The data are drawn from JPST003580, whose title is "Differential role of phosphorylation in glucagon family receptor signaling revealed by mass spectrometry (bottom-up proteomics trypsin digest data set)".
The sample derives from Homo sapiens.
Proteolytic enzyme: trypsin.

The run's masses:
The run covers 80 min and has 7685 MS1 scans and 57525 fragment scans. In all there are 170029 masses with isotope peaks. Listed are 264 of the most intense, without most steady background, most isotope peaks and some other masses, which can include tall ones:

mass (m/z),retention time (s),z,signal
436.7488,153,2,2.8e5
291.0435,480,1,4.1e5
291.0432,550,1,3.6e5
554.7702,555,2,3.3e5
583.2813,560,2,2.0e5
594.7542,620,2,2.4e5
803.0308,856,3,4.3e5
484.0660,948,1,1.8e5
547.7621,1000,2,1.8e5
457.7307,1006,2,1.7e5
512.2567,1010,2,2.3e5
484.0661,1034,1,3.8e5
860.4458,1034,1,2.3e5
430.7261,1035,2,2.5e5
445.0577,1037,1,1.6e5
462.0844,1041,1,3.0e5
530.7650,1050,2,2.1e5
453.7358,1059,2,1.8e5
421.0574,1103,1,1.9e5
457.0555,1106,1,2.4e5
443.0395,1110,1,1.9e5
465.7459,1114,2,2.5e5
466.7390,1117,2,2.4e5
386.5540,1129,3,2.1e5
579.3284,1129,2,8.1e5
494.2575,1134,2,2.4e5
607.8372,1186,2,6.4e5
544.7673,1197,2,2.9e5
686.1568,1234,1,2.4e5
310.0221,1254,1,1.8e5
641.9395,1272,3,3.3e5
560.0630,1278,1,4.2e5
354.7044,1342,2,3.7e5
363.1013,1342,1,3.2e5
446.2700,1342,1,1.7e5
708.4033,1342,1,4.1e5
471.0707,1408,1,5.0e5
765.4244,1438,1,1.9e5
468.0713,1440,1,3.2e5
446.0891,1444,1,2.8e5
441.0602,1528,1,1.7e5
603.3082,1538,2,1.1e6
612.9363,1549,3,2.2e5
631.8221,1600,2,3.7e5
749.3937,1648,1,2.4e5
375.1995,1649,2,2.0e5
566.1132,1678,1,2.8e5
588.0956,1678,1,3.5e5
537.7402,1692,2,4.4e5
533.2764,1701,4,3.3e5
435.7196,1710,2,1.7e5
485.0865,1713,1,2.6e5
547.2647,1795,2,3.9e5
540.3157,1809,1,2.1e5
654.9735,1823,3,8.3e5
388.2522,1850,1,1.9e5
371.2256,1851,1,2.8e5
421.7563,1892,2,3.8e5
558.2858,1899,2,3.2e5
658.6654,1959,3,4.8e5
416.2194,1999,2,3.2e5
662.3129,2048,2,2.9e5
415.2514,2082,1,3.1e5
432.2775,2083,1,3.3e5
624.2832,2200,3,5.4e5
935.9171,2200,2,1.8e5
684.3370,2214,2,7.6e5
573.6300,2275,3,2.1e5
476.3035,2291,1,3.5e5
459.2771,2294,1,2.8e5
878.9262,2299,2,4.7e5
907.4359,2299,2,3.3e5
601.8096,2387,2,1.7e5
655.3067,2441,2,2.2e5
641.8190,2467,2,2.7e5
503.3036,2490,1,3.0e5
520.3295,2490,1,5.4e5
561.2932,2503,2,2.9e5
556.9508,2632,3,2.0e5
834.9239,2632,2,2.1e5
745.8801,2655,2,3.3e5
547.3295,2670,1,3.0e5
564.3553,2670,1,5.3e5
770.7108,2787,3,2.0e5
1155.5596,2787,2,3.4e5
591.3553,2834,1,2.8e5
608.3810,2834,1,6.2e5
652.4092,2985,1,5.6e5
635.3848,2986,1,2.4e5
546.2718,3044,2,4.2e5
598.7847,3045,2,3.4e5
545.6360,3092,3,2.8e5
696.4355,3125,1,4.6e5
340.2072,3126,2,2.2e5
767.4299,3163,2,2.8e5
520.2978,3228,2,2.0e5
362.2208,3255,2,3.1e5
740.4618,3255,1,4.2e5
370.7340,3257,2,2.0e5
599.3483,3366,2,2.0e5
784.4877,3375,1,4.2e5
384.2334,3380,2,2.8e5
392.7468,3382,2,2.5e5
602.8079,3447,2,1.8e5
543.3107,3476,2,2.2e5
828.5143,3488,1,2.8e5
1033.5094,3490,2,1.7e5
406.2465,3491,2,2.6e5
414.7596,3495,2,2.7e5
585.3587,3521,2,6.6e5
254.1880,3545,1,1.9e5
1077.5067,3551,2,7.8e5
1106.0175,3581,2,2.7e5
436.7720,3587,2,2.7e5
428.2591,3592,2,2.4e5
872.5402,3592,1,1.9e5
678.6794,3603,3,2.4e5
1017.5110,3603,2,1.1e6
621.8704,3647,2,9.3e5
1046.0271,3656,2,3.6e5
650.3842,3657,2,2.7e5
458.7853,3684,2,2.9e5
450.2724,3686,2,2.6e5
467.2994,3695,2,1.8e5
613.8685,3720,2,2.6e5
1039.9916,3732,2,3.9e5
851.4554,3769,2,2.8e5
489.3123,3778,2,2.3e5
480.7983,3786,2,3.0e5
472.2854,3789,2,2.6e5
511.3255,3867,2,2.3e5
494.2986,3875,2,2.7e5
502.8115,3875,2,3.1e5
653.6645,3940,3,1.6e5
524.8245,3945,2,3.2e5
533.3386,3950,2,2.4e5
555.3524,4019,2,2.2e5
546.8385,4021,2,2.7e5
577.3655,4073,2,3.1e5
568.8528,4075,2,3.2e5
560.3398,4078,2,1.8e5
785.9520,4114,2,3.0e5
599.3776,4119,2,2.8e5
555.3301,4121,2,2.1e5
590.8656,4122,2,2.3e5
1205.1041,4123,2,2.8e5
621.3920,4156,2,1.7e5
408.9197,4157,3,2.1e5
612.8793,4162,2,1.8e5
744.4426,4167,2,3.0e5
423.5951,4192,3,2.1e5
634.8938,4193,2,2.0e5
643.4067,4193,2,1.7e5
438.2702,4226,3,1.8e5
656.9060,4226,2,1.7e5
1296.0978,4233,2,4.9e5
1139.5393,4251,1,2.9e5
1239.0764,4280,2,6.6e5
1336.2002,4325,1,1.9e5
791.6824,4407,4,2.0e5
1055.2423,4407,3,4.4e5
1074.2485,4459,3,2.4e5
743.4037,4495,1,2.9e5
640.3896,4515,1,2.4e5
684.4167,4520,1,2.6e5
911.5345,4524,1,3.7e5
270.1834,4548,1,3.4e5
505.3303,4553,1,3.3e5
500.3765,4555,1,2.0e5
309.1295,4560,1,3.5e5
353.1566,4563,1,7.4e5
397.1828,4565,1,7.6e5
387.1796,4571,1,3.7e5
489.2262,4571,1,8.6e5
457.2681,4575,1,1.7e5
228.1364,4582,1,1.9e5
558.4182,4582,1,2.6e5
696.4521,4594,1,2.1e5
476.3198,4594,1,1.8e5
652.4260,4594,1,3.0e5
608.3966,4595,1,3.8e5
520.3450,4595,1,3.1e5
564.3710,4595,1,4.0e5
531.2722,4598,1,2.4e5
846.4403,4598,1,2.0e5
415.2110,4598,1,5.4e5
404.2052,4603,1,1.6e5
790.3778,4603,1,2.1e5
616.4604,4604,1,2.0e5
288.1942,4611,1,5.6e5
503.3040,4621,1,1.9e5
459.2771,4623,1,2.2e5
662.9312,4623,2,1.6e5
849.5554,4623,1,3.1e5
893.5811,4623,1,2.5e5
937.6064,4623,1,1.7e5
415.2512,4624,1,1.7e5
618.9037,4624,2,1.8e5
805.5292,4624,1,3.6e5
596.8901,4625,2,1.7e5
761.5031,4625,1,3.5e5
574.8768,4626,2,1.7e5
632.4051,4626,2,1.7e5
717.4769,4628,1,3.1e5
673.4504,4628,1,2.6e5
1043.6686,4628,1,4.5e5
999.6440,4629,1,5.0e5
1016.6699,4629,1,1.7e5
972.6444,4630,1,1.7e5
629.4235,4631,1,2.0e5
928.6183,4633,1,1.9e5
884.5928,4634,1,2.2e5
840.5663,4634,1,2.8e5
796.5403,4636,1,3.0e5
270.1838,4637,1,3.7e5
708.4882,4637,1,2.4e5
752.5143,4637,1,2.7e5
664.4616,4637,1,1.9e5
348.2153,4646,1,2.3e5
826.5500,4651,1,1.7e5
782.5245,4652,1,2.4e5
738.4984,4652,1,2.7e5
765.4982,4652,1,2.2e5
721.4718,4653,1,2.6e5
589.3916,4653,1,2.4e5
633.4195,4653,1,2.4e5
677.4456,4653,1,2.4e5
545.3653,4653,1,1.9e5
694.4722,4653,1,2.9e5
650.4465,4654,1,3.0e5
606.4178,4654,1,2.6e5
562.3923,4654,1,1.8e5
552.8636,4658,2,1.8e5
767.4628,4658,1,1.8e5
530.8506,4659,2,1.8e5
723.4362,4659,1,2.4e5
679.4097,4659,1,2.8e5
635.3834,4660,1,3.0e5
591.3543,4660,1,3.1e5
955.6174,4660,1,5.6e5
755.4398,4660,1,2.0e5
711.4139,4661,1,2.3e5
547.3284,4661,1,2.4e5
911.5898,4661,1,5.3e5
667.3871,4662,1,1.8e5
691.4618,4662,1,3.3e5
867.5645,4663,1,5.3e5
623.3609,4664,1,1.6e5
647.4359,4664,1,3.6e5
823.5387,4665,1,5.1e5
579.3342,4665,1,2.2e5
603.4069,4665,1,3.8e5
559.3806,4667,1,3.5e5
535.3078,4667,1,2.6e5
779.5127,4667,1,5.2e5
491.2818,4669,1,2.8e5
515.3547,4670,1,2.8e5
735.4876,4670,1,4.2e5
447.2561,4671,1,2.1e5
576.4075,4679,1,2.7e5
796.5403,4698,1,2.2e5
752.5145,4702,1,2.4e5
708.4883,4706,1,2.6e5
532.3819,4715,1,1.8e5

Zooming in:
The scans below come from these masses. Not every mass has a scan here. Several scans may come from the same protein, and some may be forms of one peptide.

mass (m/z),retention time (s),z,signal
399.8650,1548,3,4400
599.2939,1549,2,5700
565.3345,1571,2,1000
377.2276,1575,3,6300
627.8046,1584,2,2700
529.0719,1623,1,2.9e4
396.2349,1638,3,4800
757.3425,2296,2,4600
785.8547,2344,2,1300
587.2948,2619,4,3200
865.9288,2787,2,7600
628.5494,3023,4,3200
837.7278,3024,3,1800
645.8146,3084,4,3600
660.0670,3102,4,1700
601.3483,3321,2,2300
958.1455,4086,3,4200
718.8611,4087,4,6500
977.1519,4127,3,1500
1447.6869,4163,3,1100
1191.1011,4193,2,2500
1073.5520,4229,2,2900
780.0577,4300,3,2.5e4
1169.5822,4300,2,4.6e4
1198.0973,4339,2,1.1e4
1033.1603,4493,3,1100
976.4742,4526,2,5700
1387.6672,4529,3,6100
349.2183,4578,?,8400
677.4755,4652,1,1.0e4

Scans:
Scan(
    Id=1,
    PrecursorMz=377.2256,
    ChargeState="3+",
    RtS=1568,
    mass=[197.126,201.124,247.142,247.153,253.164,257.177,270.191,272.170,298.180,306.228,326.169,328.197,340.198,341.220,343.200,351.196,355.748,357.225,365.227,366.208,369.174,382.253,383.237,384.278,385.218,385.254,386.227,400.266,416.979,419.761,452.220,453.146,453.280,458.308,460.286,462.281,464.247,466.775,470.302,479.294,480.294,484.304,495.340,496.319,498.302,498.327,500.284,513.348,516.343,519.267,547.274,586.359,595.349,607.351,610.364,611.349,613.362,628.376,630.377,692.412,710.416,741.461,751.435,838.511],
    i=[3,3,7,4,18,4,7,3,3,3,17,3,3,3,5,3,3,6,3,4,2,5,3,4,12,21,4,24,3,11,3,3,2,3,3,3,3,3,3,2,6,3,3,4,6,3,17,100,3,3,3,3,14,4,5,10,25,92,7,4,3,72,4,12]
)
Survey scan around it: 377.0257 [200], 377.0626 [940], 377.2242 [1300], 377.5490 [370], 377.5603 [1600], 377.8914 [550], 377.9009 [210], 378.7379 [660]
Interpreted peaks: 400.27 y3 +RPK, 513.35 y4 +L, 257.18 y4++, 628.38 y5 +D, 741.46 y6 +L, 838.51 y7 +P, 419.76 y7++, 382.25 y3-H2O, 383.24 y3-NH3, 495.34 y4-H2O, 496.32 y4-NH3, 610.36 y5-H2O, 611.35 y5-NH3, 270.19 internal LR, 326.17 internal PLD, 385.22 internal DLR, 498.30 internal LDLR
Peptide: YKPLDLRPK (confidence 0.99)

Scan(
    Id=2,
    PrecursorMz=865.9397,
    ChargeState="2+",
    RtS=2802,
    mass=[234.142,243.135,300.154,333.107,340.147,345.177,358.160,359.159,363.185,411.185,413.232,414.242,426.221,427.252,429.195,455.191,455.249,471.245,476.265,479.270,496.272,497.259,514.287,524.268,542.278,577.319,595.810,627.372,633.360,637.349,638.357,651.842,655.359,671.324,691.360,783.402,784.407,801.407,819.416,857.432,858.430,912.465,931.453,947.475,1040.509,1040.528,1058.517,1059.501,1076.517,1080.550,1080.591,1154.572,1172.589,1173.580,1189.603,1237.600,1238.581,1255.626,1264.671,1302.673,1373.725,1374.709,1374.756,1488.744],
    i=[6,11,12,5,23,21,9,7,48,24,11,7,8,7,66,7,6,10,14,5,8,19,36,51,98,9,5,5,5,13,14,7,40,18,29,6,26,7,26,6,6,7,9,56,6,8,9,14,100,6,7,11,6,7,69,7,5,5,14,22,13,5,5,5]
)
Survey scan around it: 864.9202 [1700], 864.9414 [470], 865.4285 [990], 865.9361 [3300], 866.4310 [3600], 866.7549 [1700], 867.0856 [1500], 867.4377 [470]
Interpreted peaks: 234.14 y2 +SK, 363.19 y3 +E, 476.27 y4 +I, 577.32 y5 +T, 691.36 y6 +N, 819.42 y7 +Q, 947.48 y8 +Q, 1076.52 y9 +E, 1189.60 y10 +L, 1302.67 y11 +L, 651.84 y11++, 1373.73 y12 +A, 1488.74 y13 +D, 801.41 y14++ +L, 243.14 b2 +EL, 358.16 b3 +D, 429.20 b4 +A, 542.28 b5 +L, 655.36 b6 +L, 784.41 b7 +E, 912.47 b8 +Q, 1040.53 b9 +Q, 1154.57 b10 +N, 1255.63 b11 +T, 345.18 y3-H2O, 1058.52 y9-H2O, 1059.50 y9-NH3, 1172.59 y10-NH3, 340.15 b3-H2O, 411.19 b4-H2O, 524.27 b5-H2O, 637.35 b6-H2O, 1237.60 b11-H2O, 1238.58 b11-NH3, 514.29 a5, 627.37 a6, 857.43 parent-NH3++, 300.15 internal LDA, 427.25 internal ALLE
Peptide: ELDALLEQQNTIESK (confidence 0.99)

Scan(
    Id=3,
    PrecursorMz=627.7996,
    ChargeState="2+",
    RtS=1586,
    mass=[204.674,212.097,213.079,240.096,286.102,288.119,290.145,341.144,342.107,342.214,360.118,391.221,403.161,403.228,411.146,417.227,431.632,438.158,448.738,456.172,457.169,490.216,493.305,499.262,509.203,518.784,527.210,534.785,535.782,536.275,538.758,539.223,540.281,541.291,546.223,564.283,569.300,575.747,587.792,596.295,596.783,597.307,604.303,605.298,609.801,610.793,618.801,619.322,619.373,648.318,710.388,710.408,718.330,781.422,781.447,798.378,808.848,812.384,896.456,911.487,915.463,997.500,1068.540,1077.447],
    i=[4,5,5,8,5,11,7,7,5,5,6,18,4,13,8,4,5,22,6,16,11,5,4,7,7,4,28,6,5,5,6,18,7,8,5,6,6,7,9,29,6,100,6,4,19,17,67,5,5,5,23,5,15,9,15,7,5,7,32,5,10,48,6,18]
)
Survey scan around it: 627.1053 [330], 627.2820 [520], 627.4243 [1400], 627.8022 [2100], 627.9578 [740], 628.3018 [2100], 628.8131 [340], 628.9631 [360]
Interpreted peaks: 290.15 y2 +DR, 403.23 y3 +L, 540.28 y4 +H, 597.31 y5 +G, 710.39 y6 +I, 781.42 y7 +A, 391.22 y7++, 896.46 y8 +D, 448.74 y8++, 997.50 y9 +T, 499.26 y9++, 1068.54 y10 +A, 534.79 y10++, 240.10 b2-H2O, 341.14 b3-H2O, 456.17 b4-H2O, 527.21 b5-H2O, 618.80 parent-H2O++, 288.12 internal ATD
Peptide: (+57.02)-EATDAIGHLDR (confidence 0.75); E(+57.02)ATDAIGHLDR (confidence 0.10)
The doubt is over which residue is modified.

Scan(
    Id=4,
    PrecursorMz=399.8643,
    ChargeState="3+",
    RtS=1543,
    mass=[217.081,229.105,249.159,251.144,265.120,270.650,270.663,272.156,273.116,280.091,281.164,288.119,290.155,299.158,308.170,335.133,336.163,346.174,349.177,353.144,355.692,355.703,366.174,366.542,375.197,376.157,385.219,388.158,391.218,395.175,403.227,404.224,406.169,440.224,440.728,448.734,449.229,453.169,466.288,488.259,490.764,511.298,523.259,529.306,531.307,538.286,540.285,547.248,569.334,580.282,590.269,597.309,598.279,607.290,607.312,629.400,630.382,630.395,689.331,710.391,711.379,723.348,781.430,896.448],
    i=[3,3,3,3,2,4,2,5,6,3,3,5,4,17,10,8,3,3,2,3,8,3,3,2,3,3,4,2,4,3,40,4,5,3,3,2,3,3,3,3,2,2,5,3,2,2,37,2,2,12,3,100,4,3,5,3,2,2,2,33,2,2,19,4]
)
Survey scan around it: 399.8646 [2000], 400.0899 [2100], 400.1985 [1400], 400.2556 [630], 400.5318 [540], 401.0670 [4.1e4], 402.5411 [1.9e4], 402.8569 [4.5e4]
Interpreted peaks: 403.23 y3 +LDR, 540.29 y4 +H, 270.65 y4++, 597.31 y5 +G, 299.16 y5++, 710.39 y6 +I, 355.70 y6++, 781.43 y7 +A, 391.22 y7++, 896.45 y8 +D, 448.73 y8++, 273.12 y2-NH3, 385.22 y3-H2O, 523.26 y4-NH3, 580.28 y5-NH3, 290.16 y5-H2O++, 440.22 y8-NH3++, 217.08 internal TD, 288.12 internal ATD, 308.17 internal IGH, 366.17 internal HLD, 440.73 y8-NH3++ isotope
Peptide: EATDAIGHLDR (confidence 0.99)

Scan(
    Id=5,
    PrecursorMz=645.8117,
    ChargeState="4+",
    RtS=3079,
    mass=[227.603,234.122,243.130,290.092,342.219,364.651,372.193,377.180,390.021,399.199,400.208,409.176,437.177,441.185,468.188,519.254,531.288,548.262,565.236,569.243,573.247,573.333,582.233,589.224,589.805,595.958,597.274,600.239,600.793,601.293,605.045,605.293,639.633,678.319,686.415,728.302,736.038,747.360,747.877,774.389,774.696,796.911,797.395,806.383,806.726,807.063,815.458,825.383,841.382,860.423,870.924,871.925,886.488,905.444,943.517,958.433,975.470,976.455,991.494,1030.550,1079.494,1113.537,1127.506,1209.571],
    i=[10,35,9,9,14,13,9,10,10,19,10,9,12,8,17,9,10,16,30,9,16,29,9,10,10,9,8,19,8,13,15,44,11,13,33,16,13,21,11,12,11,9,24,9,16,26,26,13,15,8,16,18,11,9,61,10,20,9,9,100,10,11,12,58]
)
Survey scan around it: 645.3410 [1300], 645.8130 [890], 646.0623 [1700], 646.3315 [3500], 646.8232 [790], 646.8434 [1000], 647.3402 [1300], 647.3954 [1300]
Interpreted peaks: 747.36 y6, 860.42 y7 +I, 975.47 y8 +D, 1209.57 y10 +PH, 605.29 y10++, 796.91 y14++, 806.38 y21+++, 605.05 y21++++, 600.24 b5, 728.30 b6 +Q, 364.65 b6++, 841.38 b7 +L, 958.43 y8-NH3, 548.26 y9-NH3++, 582.23 b5-H2O, 1127.51 b10-NH3, 437.18 internal PDSH, 565.24 internal PDSHQ, 678.32 internal PDSHQL
Peptide: YPDSHQLFVGNLPHDIDENELK (confidence 0.90)

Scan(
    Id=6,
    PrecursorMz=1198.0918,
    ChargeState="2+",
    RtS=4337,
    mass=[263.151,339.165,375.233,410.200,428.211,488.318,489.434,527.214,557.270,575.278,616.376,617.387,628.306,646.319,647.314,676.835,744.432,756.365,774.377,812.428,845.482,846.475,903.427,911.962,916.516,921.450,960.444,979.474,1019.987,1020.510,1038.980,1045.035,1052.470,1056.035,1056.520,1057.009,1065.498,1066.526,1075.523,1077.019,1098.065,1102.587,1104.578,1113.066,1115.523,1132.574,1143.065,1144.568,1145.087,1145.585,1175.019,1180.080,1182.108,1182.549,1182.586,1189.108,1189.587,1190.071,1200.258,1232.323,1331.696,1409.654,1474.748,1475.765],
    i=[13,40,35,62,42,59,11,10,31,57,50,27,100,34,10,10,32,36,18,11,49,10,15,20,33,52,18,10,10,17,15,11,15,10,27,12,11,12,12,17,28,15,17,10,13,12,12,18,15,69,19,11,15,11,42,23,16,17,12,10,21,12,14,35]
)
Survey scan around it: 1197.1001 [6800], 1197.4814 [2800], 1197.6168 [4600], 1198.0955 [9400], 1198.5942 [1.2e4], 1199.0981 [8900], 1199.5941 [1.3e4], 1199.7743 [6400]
Interpreted peaks: 375.23 y3 +LSR, 488.32 y4 +L, 616.38 y5 +Q, 744.43 y6 +Q, 845.48 y7 +T, 916.52 y8 +A, 1102.59 y10 +DA, 1474.75 y14, 428.21 b4, 575.28 b5 +F, 646.32 b6 +A, 774.38 b7 +Q, 921.45 b8 +F, 1065.50 b10 +GS, 339.17 b3-H2O, 410.20 b4-H2O, 557.27 b5-H2O, 628.31 b6-H2O, 756.37 b7-H2O, 903.43 b8-H2O, 960.44 b9-H2O, 1189.59 parent-NH3++
Peptide: (+57.02)-EVAAFAQFGSDLDAATQQLLSR (confidence 0.70)

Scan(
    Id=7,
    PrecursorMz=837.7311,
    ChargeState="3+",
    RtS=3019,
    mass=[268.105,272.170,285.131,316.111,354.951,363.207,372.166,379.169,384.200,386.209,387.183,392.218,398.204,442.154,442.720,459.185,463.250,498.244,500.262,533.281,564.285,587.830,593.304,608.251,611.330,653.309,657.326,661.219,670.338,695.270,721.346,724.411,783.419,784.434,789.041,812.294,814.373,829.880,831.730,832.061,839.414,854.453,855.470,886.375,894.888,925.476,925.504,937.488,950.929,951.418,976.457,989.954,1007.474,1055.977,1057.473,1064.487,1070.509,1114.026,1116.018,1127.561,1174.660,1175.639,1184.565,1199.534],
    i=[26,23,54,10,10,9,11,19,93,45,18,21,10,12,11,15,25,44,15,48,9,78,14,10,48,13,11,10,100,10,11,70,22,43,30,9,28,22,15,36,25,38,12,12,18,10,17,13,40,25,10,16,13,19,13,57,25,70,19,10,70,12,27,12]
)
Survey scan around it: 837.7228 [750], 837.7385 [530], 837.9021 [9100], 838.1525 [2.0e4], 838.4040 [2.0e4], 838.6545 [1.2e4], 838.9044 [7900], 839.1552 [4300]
Interpreted peaks: 272.17 y2 +PR, 386.21 y3 +N, 533.28 y4 +F, 670.34 y5 +H, 783.42 y6 +L, 392.22 y6++, 854.45 y7 +A, 925.50 y8 +A, 463.25 y8++, 1127.56 y10 +SD, 564.29 y10++, 1184.57 y11 +G, 721.35 y13++ +EQ, 814.37 y15++ +GE, 950.93 y17++ +LC(+57.02), 1007.47 y18++ +L, 1064.49 y19++ +N, 1114.03 y20++ +V, 285.13 b2 +FH, 384.20 b3 +V, 498.24 b4 +N, 611.33 b5 +L, 724.41 b6 +L, 442.72 b7++ +C(+57.02), 1070.51 b9 +GE, 1199.53 b10 +E, 989.95 b18++, 653.31 y5-NH3, 1055.98 y19-NH3++, 831.73 parent-H2O+++, 832.06 parent-NH3+++, 316.11 internal GEE
Peptide: FHVNLLC(+57.02)GEEQGSDAALHFNPR (confidence 0.99)

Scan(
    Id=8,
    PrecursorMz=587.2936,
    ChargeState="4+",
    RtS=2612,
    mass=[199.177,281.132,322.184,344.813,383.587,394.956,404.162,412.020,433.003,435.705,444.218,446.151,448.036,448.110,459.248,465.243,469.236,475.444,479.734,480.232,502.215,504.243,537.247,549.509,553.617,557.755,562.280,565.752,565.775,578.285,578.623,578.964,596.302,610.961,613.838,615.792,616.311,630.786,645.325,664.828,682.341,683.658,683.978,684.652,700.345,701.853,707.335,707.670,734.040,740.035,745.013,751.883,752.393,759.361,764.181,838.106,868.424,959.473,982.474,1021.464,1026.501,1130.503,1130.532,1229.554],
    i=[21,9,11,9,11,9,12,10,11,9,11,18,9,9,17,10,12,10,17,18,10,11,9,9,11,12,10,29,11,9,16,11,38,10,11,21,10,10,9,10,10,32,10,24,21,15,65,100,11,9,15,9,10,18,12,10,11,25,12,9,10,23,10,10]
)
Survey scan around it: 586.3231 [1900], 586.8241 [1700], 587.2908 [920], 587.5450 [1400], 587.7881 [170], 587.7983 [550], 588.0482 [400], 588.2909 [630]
Interpreted peaks: 322.18 y2 +FR, 459.25 y3 +H, 596.30 y4 +H, 759.36 y5 +Y, 444.22 y6++ +Q, 479.73 y7++ +A, 537.25 y8++ +D, 1130.50 y9 +G, 565.75 y9++, 664.83 y11++ +VV, 700.35 y12++ +A, 616.31 y16+++, 683.66 y18+++ +SD, 707.34 y19+++ +A, 435.71 y6-NH3++, 465.24 b9-H2O++, 199.18 a2, 480.23 y7++ isotope, 707.67 y19+++ isotope
Peptide: IIASDDGFKAVVGDAQYHHFR (confidence 0.99)

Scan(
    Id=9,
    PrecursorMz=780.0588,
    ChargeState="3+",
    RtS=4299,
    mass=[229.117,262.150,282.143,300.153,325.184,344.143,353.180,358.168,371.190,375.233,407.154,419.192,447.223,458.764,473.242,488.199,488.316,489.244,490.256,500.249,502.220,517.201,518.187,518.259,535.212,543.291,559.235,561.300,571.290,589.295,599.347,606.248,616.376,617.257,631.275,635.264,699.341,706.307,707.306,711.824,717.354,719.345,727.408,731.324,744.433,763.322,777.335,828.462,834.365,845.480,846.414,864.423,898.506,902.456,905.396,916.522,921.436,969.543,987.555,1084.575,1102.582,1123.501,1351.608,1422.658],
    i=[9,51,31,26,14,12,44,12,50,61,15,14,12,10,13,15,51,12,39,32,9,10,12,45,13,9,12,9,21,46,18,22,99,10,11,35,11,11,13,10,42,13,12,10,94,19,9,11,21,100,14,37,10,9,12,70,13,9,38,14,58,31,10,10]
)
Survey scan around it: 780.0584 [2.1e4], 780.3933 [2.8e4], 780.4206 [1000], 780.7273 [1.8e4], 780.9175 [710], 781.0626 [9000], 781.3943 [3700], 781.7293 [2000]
Interpreted peaks: 262.15 y2 +SR, 375.23 y3 +L, 488.32 y4 +L, 616.38 y5 +Q, 744.43 y6 +Q, 845.48 y7 +T, 916.52 y8 +A, 458.76 y8++, 987.56 y9 +A, 1102.58 y10 +D, 229.12 b2 +EV, 300.15 b3 +A, 371.19 b4 +A, 518.26 b5 +F, 589.30 b6 +A, 717.35 b7 +Q, 864.42 b8 +F, 921.44 b9 +G, 1123.50 b11 +SD, 1351.61 b13 +LD, 1422.66 b14 +A, 599.35 y5-NH3, 727.41 y6-NH3, 828.46 y7-NH3, 898.51 y8-H2O, 969.54 y9-H2O, 1084.58 y10-H2O, 282.14 b3-H2O, 353.18 b4-H2O, 500.25 b5-H2O, 571.29 b6-H2O, 699.34 b7-H2O, 846.41 b8-H2O, 561.30 a6, 344.14 internal DLD, 358.17 internal TQQ, 407.15 internal FGSD
Peptide: EVAAFAQFGSDLDAATQQLLSR (confidence 0.99)

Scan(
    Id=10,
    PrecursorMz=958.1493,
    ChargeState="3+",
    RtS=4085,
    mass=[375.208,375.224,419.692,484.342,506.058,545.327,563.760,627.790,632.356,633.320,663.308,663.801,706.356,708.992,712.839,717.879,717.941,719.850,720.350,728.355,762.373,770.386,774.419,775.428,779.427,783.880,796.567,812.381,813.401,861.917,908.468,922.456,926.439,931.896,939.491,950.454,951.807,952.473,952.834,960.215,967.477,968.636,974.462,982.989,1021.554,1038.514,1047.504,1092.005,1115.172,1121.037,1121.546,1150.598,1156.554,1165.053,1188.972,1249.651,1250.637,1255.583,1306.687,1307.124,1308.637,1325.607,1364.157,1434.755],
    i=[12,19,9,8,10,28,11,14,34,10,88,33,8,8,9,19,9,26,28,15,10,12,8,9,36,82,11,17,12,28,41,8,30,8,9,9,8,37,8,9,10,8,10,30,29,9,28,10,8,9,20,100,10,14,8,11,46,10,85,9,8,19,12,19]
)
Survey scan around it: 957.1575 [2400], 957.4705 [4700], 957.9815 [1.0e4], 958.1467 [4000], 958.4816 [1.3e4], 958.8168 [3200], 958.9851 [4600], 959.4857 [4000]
Interpreted peaks: 375.22 y3 +DIK, 545.33 y5 +GL, 632.36 y6 +S, 779.43 y7 +F, 908.47 y8 +E, 1021.55 y9 +L, 1150.60 y10 +E, 1249.65 y11 +V, 1306.69 y12 +G, 1434.76 y13 +Q, 717.88 y13++, 774.42 y14++ +L, 627.79 b11++, 1325.61 b12 +A, 663.31 b12++, 719.85 b13++ +L, 783.88 b14++ +Q, 812.38 b15++ +G, 861.92 b16++ +V, 926.44 b17++ +E, 982.99 b18++ +L, 1047.50 b19++ +E, 1121.04 b20++ +F, 1307.12 b24++, 974.46 b18-NH3++, 1038.51 b19-H2O++, 952.47 parent-NH3+++, 720.35 b13++ isotope, 1121.55 b20++ isotope
Peptide: SISHYHETLGEALQGVELEFSGLDIK (confidence 0.99)

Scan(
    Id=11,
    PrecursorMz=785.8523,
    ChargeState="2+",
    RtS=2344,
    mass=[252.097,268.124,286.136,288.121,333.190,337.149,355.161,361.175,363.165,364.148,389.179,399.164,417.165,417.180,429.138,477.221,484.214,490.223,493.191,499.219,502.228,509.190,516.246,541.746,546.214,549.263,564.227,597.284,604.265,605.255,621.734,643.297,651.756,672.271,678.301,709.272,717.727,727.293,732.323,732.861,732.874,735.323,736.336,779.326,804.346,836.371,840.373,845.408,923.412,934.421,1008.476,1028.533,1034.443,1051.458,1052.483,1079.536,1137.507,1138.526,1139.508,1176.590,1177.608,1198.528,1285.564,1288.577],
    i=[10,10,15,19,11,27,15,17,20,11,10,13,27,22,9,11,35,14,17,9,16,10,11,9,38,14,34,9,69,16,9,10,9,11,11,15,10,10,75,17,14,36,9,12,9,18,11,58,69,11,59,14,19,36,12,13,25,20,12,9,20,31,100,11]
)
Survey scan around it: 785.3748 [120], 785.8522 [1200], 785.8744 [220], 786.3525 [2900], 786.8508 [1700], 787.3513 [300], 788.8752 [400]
Interpreted peaks: 333.19 y2 +WK, 549.26 y4 +SE, 678.30 y5 +E, 923.41 y8 +STG, 1051.46 y9 +Q, 1198.53 y10 +F, 1285.56 y11 +S, 643.30 y11++, 286.14 b2 +(+57.02)-EV, 735.32 b6, 836.37 b7 +T, 1034.44 y9-NH3, 268.12 b2-H2O, 355.16 b3-H2O, 502.23 b4-H2O, 363.17 internal SFQ
Peptide: (+57.02)-EVSFQSTGESEWK (confidence 0.60); E(+57.02)VSFQSTGESEWK (confidence 0.10)
The doubt is over which residue is modified.

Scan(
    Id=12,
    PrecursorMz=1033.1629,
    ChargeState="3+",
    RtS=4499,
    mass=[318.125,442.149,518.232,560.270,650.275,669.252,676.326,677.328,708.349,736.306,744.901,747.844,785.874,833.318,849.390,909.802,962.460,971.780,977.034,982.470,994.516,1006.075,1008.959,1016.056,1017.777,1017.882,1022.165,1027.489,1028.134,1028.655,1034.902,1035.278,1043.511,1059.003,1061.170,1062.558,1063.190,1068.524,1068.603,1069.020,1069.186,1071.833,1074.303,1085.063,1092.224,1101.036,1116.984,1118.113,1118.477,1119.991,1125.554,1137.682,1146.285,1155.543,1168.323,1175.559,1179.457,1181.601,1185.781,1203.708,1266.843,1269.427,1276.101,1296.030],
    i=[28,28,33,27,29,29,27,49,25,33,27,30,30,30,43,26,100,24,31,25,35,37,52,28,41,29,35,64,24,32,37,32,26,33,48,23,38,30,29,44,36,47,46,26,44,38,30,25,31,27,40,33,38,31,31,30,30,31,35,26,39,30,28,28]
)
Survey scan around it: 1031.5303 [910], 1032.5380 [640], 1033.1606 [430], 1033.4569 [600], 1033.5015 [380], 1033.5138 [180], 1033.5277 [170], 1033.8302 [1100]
Interpreted peaks: 518.23 y4, 736.31 y6 +SM, 849.39 y7 +L, 962.46 y8 +I, 1276.10 y22++, 676.33 b6, 1043.51 y9-H2O, 1027.49 parent-NH3+++
Peptide: ALYQAELSQMQTQISETNVILSMDNNR (confidence 0.60)

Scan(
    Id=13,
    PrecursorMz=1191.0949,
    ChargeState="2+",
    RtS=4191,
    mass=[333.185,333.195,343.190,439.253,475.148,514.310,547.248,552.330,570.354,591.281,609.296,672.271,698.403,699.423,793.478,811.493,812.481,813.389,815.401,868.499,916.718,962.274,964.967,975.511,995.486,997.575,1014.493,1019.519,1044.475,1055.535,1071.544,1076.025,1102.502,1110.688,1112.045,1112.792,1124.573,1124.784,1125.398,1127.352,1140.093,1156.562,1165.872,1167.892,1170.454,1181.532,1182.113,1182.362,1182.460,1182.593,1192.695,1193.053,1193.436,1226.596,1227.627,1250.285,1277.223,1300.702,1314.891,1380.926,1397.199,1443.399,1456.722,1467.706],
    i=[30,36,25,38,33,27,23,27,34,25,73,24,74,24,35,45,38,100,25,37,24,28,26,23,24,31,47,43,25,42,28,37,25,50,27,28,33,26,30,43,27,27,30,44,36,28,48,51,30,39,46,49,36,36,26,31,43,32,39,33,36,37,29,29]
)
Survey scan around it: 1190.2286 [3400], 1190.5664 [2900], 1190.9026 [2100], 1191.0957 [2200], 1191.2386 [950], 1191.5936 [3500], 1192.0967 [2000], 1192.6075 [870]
Interpreted peaks: 333.20 y2 +WK, 609.30 y4 +EF, 813.39 y6 +GF, 570.35 b5, 698.40 b6 +Q, 811.49 b7 +L, 868.50 b8 +G, 591.28 y4-H2O, 439.25 b4-H2O, 552.33 b5-H2O, 793.48 b7-H2O, 1182.11 parent-H2O++, 1182.59 parent-NH3++
Peptide: EIITLQLGQC(+57.02)GNQIGFEFWK (confidence 0.90)

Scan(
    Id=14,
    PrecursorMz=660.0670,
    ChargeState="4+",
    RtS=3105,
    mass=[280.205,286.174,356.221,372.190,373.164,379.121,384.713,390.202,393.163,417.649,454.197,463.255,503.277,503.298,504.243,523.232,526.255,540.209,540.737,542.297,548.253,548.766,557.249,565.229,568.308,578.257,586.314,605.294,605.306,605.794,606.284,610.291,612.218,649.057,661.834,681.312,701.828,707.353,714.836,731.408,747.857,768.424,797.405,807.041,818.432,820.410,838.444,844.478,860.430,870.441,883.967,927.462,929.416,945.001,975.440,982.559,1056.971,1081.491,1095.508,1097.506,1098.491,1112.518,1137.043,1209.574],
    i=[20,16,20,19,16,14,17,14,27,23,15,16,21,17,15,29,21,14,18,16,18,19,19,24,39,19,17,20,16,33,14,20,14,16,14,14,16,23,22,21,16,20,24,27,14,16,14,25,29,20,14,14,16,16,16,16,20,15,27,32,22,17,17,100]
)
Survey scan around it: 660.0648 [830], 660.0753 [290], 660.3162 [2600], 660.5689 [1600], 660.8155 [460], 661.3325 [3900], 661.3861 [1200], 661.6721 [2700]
Interpreted peaks: 503.28 y4, 860.43 y7 +IDE, 1112.52 y9 +HD, 1209.57 y10 +P, 605.29 y10++, 661.83 y11++ +L, 870.44 y15++, 393.16 b6++, 523.23 b8++ +LF, 714.84 b12++, 1095.51 y9-NH3, 548.25 y9-NH3++, 578.26 internal PHDID
Peptide: (+57.02)-YPDSHQLFVGNLPHDIDENELK (confidence 0.35)

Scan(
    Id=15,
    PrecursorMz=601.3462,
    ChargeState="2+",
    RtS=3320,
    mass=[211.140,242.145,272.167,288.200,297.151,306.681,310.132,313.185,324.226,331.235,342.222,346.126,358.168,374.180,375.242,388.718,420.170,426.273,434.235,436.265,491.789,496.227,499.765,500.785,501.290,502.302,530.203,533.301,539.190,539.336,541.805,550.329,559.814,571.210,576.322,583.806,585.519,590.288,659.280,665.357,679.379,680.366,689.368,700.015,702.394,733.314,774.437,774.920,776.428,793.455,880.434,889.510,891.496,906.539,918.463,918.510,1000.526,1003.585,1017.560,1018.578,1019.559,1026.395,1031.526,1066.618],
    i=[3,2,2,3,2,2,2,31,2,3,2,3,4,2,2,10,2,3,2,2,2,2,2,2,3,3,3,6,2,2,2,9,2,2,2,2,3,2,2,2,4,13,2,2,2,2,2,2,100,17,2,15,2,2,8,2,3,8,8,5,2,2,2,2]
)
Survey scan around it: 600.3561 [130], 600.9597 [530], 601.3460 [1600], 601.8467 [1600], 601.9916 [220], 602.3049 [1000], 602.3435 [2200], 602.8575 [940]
Interpreted peaks: 288.20 y2 +LR, 550.33 y4 +VY, 679.38 y5 +E, 776.43 y6 +P, 388.72 y6++, 889.51 y7 +I, 1017.56 y8 +Q, 313.19 b3 +ALQ, 426.27 b4 +I, 434.24 y3-NH3, 533.30 y4-NH3, 1000.53 y8-NH3, 500.79 y8-NH3++, 501.29 y8-NH3++ isotope
Peptide: ALQIPEVYLR (confidence 0.99)

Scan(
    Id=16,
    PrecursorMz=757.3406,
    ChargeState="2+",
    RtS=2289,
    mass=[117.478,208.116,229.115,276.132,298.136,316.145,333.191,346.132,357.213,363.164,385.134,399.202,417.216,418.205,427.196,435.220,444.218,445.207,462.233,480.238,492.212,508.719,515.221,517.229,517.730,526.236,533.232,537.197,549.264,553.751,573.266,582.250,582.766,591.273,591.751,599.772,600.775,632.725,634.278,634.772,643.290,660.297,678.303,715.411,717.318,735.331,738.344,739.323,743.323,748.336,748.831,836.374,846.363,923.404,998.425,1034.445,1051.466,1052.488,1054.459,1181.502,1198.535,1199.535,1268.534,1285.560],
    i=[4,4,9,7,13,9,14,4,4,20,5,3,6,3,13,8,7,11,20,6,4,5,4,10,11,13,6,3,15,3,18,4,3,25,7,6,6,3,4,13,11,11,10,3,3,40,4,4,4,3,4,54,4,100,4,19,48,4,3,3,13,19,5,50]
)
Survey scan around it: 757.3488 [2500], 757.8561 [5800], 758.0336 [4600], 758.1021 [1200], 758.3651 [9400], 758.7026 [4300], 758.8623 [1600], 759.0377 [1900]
Interpreted peaks: 333.19 y2 +WK, 462.23 y3 +E, 549.26 y4 +S, 735.33 y6 +GE, 923.40 y8 +ST, 1051.47 y9 +Q, 526.24 y9++, 1198.54 y10 +F, 599.77 y10++, 1285.56 y11 +S, 643.29 y11++, 229.12 b2 +EV, 316.15 b3 +S, 591.27 b5 +FQ, 678.30 b6 +S, 836.37 b8 +TG, 1181.50 b11 +ESE, 444.22 y3-H2O, 717.32 y6-H2O, 517.23 y9-H2O++, 517.73 y9-NH3++, 1268.53 y11-NH3, 634.28 y11-H2O++, 634.77 y11-NH3++, 298.14 b3-H2O, 445.21 b4-H2O, 573.27 b5-H2O, 660.30 b6-H2O, 1034.45 b10-H2O, 748.34 parent-H2O++, 748.83 parent-NH3++, 276.13 internal FQ, 363.16 internal SFQ, 1199.54 y10 isotope
Peptide: EVSFQSTGESEWK (confidence 0.99)

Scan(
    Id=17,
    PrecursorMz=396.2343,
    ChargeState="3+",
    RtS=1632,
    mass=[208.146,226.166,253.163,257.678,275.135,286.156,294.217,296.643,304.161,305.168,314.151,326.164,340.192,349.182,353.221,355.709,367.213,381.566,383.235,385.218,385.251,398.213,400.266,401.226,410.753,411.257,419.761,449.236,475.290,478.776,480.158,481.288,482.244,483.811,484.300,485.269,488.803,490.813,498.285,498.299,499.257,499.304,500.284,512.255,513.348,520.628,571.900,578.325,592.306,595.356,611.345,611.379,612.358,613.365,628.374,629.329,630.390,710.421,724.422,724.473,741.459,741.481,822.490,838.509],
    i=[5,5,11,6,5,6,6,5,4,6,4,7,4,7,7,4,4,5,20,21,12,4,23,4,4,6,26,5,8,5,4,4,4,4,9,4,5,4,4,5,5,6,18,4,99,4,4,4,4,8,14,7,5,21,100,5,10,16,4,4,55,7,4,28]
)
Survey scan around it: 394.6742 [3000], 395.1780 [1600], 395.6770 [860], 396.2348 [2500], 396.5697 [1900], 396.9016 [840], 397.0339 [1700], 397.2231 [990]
Compared with scan 1, the neutral mass is about 57.03 Da heavier. Shared peaks include scan 1's y3, y4, y5, y6, y7 and y7++.
Interpreted peaks: 400.27 y3 +RPK, 513.35 y4 +L, 628.37 y5 +D, 741.46 y6 +L, 838.51 y7 +P, 419.76 y7++, 483.81 y8++ +K, 349.18 b2 +(+57.02)-YK, 383.24 y3-NH3, 611.35 y5-NH3, 724.42 y6-NH3, 410.75 y7-H2O++, 475.29 y8-NH3++, 385.22 b6-H2O++, 498.30 internal LDLR, 595.36 internal PLDLR
Peptide: (+57.02)-YKPLDLRPK (confidence 0.85)

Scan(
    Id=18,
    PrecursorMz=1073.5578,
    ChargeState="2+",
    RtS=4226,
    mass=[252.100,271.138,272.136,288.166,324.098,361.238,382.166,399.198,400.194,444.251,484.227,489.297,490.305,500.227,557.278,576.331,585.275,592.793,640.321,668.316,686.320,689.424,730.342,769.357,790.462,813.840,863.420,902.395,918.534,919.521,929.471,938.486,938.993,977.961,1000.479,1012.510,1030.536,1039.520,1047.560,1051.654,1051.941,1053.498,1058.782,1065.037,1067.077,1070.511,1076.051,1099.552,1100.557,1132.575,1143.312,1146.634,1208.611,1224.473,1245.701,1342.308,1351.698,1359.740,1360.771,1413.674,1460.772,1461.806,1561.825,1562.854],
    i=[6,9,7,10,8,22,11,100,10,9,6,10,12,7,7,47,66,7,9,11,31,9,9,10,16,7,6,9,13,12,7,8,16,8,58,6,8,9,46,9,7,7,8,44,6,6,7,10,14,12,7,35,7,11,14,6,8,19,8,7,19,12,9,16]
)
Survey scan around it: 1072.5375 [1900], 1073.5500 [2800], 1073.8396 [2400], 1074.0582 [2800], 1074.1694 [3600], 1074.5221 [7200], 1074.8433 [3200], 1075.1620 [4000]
Interpreted peaks: 361.24 y3 +LTK, 489.30 y4 +Q, 576.33 y5 +S, 689.42 y6 +L, 790.46 y7 +T, 918.53 y8 +Q, 1047.56 y9 +E, 1146.63 y10 +V, 1245.70 y11 +V, 1359.74 y12 +N, 1460.77 y13 +T, 1561.83 y14 +T, 938.49 y16++ +QW, 271.14 b2 +(+57.02)-VN, 399.20 b3 +Q, 585.28 b4 +W, 686.32 b5 +T, 1000.48 b8 +TNV, 1099.55 b9 +V, 1030.54 y9-NH3, 929.47 y16-H2O++, 382.17 b3-NH3, 668.32 b5-H2O, 769.36 b6-H2O, 557.28 a4, 1065.04 parent-NH3++, 938.99 y16++ isotope, 1100.56 b9 isotope
Peptide: (+57.02)-VNQWTTNVVEQTLSQLTK (confidence 0.75)

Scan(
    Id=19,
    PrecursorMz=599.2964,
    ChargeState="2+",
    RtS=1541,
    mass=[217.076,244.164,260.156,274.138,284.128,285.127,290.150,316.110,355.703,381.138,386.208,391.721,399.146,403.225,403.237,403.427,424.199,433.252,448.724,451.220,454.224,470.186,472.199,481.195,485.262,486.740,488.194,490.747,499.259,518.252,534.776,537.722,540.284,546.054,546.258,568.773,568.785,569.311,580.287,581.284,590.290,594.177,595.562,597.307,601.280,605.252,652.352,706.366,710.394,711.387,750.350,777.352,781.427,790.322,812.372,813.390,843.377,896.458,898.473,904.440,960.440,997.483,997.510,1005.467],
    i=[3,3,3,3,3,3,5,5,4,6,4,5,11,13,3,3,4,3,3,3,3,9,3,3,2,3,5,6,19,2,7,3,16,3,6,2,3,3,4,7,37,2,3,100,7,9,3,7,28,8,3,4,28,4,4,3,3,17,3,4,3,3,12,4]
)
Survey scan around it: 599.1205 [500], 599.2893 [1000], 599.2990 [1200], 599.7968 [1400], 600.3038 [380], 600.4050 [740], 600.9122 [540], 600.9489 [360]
Same neutral mass as scan 4, in a different charge state and at about the same time. Shared peaks include that scan's y3, y4, y5, y6, y6++, y7, y8 and y8++.
Interpreted peaks: 290.15 y2 +DR, 403.23 y3 +L, 540.28 y4 +H, 597.31 y5 +G, 710.39 y6 +I, 355.70 y6++, 781.43 y7 +A, 896.46 y8 +D, 448.72 y8++, 997.51 y9 +T, 499.26 y9++, 534.78 y10++ +A, 488.19 b5, 601.28 b6 +I, 386.21 y3-NH3, 580.29 y5-NH3, 490.75 y9-NH3++, 284.13 b3-H2O, 399.15 b4-H2O, 470.19 b5-H2O, 777.35 b8-H2O, 1005.47 b10-H2O, 274.14 a3, 590.29 parent-H2O++
Peptide: EATDAIGHLDR (confidence 0.99)

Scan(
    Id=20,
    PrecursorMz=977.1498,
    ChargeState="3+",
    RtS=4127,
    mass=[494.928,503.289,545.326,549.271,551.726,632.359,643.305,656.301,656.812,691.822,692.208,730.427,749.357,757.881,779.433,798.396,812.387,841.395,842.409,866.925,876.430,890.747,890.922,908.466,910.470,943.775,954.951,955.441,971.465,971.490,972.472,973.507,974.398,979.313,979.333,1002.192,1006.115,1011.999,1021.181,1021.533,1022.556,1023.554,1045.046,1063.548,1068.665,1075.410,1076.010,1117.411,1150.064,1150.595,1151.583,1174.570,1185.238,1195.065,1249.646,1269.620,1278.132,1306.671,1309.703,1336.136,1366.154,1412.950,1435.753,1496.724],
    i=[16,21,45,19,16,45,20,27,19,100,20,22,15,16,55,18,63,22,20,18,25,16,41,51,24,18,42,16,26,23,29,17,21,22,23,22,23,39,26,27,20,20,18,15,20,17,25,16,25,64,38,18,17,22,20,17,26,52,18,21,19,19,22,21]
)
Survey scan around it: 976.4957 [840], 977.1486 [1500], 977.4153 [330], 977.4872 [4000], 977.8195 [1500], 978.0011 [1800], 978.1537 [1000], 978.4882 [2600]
Interpreted peaks: -
Peptide: unidentified

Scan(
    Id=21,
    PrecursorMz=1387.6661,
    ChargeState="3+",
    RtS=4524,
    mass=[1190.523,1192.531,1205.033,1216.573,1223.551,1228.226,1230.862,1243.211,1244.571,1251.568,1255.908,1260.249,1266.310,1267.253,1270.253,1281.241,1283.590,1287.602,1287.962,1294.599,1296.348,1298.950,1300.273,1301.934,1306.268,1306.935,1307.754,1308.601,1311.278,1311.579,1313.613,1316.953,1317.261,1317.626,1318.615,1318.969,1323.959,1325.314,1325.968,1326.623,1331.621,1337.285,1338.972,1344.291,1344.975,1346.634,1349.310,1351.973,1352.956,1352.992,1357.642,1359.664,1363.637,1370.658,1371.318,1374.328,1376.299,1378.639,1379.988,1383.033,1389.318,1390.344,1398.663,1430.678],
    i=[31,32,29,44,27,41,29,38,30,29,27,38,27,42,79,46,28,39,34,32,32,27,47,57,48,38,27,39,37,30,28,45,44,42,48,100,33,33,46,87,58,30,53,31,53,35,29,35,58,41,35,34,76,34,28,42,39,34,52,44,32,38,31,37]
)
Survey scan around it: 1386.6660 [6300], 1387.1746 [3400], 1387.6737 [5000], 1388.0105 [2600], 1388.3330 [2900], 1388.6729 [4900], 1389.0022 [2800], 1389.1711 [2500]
Interpreted peaks: -
Peptide: no reliable match

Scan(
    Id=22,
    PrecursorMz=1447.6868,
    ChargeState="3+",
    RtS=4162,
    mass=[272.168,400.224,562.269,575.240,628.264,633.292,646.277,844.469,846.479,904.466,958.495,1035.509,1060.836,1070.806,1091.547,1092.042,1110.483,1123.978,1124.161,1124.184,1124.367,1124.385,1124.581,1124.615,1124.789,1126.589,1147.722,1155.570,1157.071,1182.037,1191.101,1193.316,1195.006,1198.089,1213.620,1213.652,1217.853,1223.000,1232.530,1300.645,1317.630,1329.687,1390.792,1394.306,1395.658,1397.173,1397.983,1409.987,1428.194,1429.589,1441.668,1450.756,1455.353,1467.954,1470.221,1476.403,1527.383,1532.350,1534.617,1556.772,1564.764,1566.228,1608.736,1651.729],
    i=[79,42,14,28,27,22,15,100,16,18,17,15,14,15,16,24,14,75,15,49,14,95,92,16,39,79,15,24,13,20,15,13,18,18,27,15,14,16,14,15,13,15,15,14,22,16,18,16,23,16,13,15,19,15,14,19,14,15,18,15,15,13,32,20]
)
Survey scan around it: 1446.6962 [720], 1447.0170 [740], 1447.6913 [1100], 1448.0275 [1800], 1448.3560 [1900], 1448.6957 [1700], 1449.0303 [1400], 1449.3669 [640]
Interpreted peaks: 272.17 y2 +PR, 400.22 y3 +Q, 844.47 y7, 1126.59 y10 +PGQ, 1213.62 y11 +S, 1091.55 y19++, 1155.57 y20++ +Q, 1191.10 y21++ +A, 575.24 b5, 646.28 b6 +A, 1232.53 b12, 628.26 b6-H2O, 1441.67 parent-H2O+++, 1092.04 y19++ isotope
Peptide: TGTWEAPVDSSTSGLEQDVAQLNIAEQNWSPGQPSFLQPR (confidence 0.90)

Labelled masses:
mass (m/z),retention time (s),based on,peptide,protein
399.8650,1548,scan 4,EATDAIGHLDR,ILF3
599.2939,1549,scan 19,EATDAIGHLDR,ILF3
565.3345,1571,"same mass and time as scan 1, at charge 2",YKPLDLRPK,RPL35
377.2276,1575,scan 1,YKPLDLRPK,RPL35
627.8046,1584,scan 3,(+57.02)-EATDAIGHLDR (site uncertain),ILF3
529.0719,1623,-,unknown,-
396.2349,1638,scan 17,(+57.02)-YKPLDLRPK,RPL35
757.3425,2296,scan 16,EVSFQSTGESEWK,C1QBP
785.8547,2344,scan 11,(+57.02)-EVSFQSTGESEWK (uncertain),"C1QBP, if the peptide is right"
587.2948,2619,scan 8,IIASDDGFKAVVGDAQYHHFR,LGALS7
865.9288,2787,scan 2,ELDALLEQQNTIESK,COG4
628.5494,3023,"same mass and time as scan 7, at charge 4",FHVNLLC(+57.02)GEEQGSDAALHFNPR,LGALS7
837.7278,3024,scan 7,FHVNLLC(+57.02)GEEQGSDAALHFNPR,LGALS7
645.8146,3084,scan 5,YPDSHQLFVGNLPHDIDENELK,G3BP2
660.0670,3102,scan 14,(+57.02)-YPDSHQLFVGNLPHDIDENELK (only a guess),"G3BP2, if the peptide is right"
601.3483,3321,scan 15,ALQIPEVYLR,GAPVD1
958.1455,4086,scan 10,SISHYHETLGEALQGVELEFSGLDIK,TM9SF3
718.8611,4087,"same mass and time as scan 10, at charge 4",SISHYHETLGEALQGVELEFSGLDIK,TM9SF3
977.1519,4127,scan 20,unknown,-
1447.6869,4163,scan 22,TGTWEAPVDSSTSGLEQDVAQLNIAEQNWSPGQPSFLQPR,CASC3
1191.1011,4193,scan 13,EIITLQLGQC(+57.02)GNQIGFEFWK,TUBG1 (or a close relative)
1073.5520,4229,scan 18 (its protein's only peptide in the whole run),(+57.02)-VNQWTTNVVEQTLSQLTK (uncertain),"DYNLT1, if the peptide is right (rests on one peptide)"
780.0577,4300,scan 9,EVAAFAQFGSDLDAATQQLLSR,ATP5F1A
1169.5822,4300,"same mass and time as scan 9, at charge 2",EVAAFAQFGSDLDAATQQLLSR,ATP5F1A
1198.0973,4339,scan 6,(+57.02)-EVAAFAQFGSDLDAATQQLLSR (uncertain),"ATP5F1A, if the peptide is right"
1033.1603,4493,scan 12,ALYQAELSQMQTQISETNVILSMDNNR (uncertain),"KRT1 (or a close relative), a contaminant, if the peptide is right"
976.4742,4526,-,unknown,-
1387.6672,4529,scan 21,unknown,-
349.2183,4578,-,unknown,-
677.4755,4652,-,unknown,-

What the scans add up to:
- Scans 7 and 8: 2 peptides of Galectin-7 (LGALS7, P47929). These scans cover residues 33-54 and 91-111 of its 136 residues.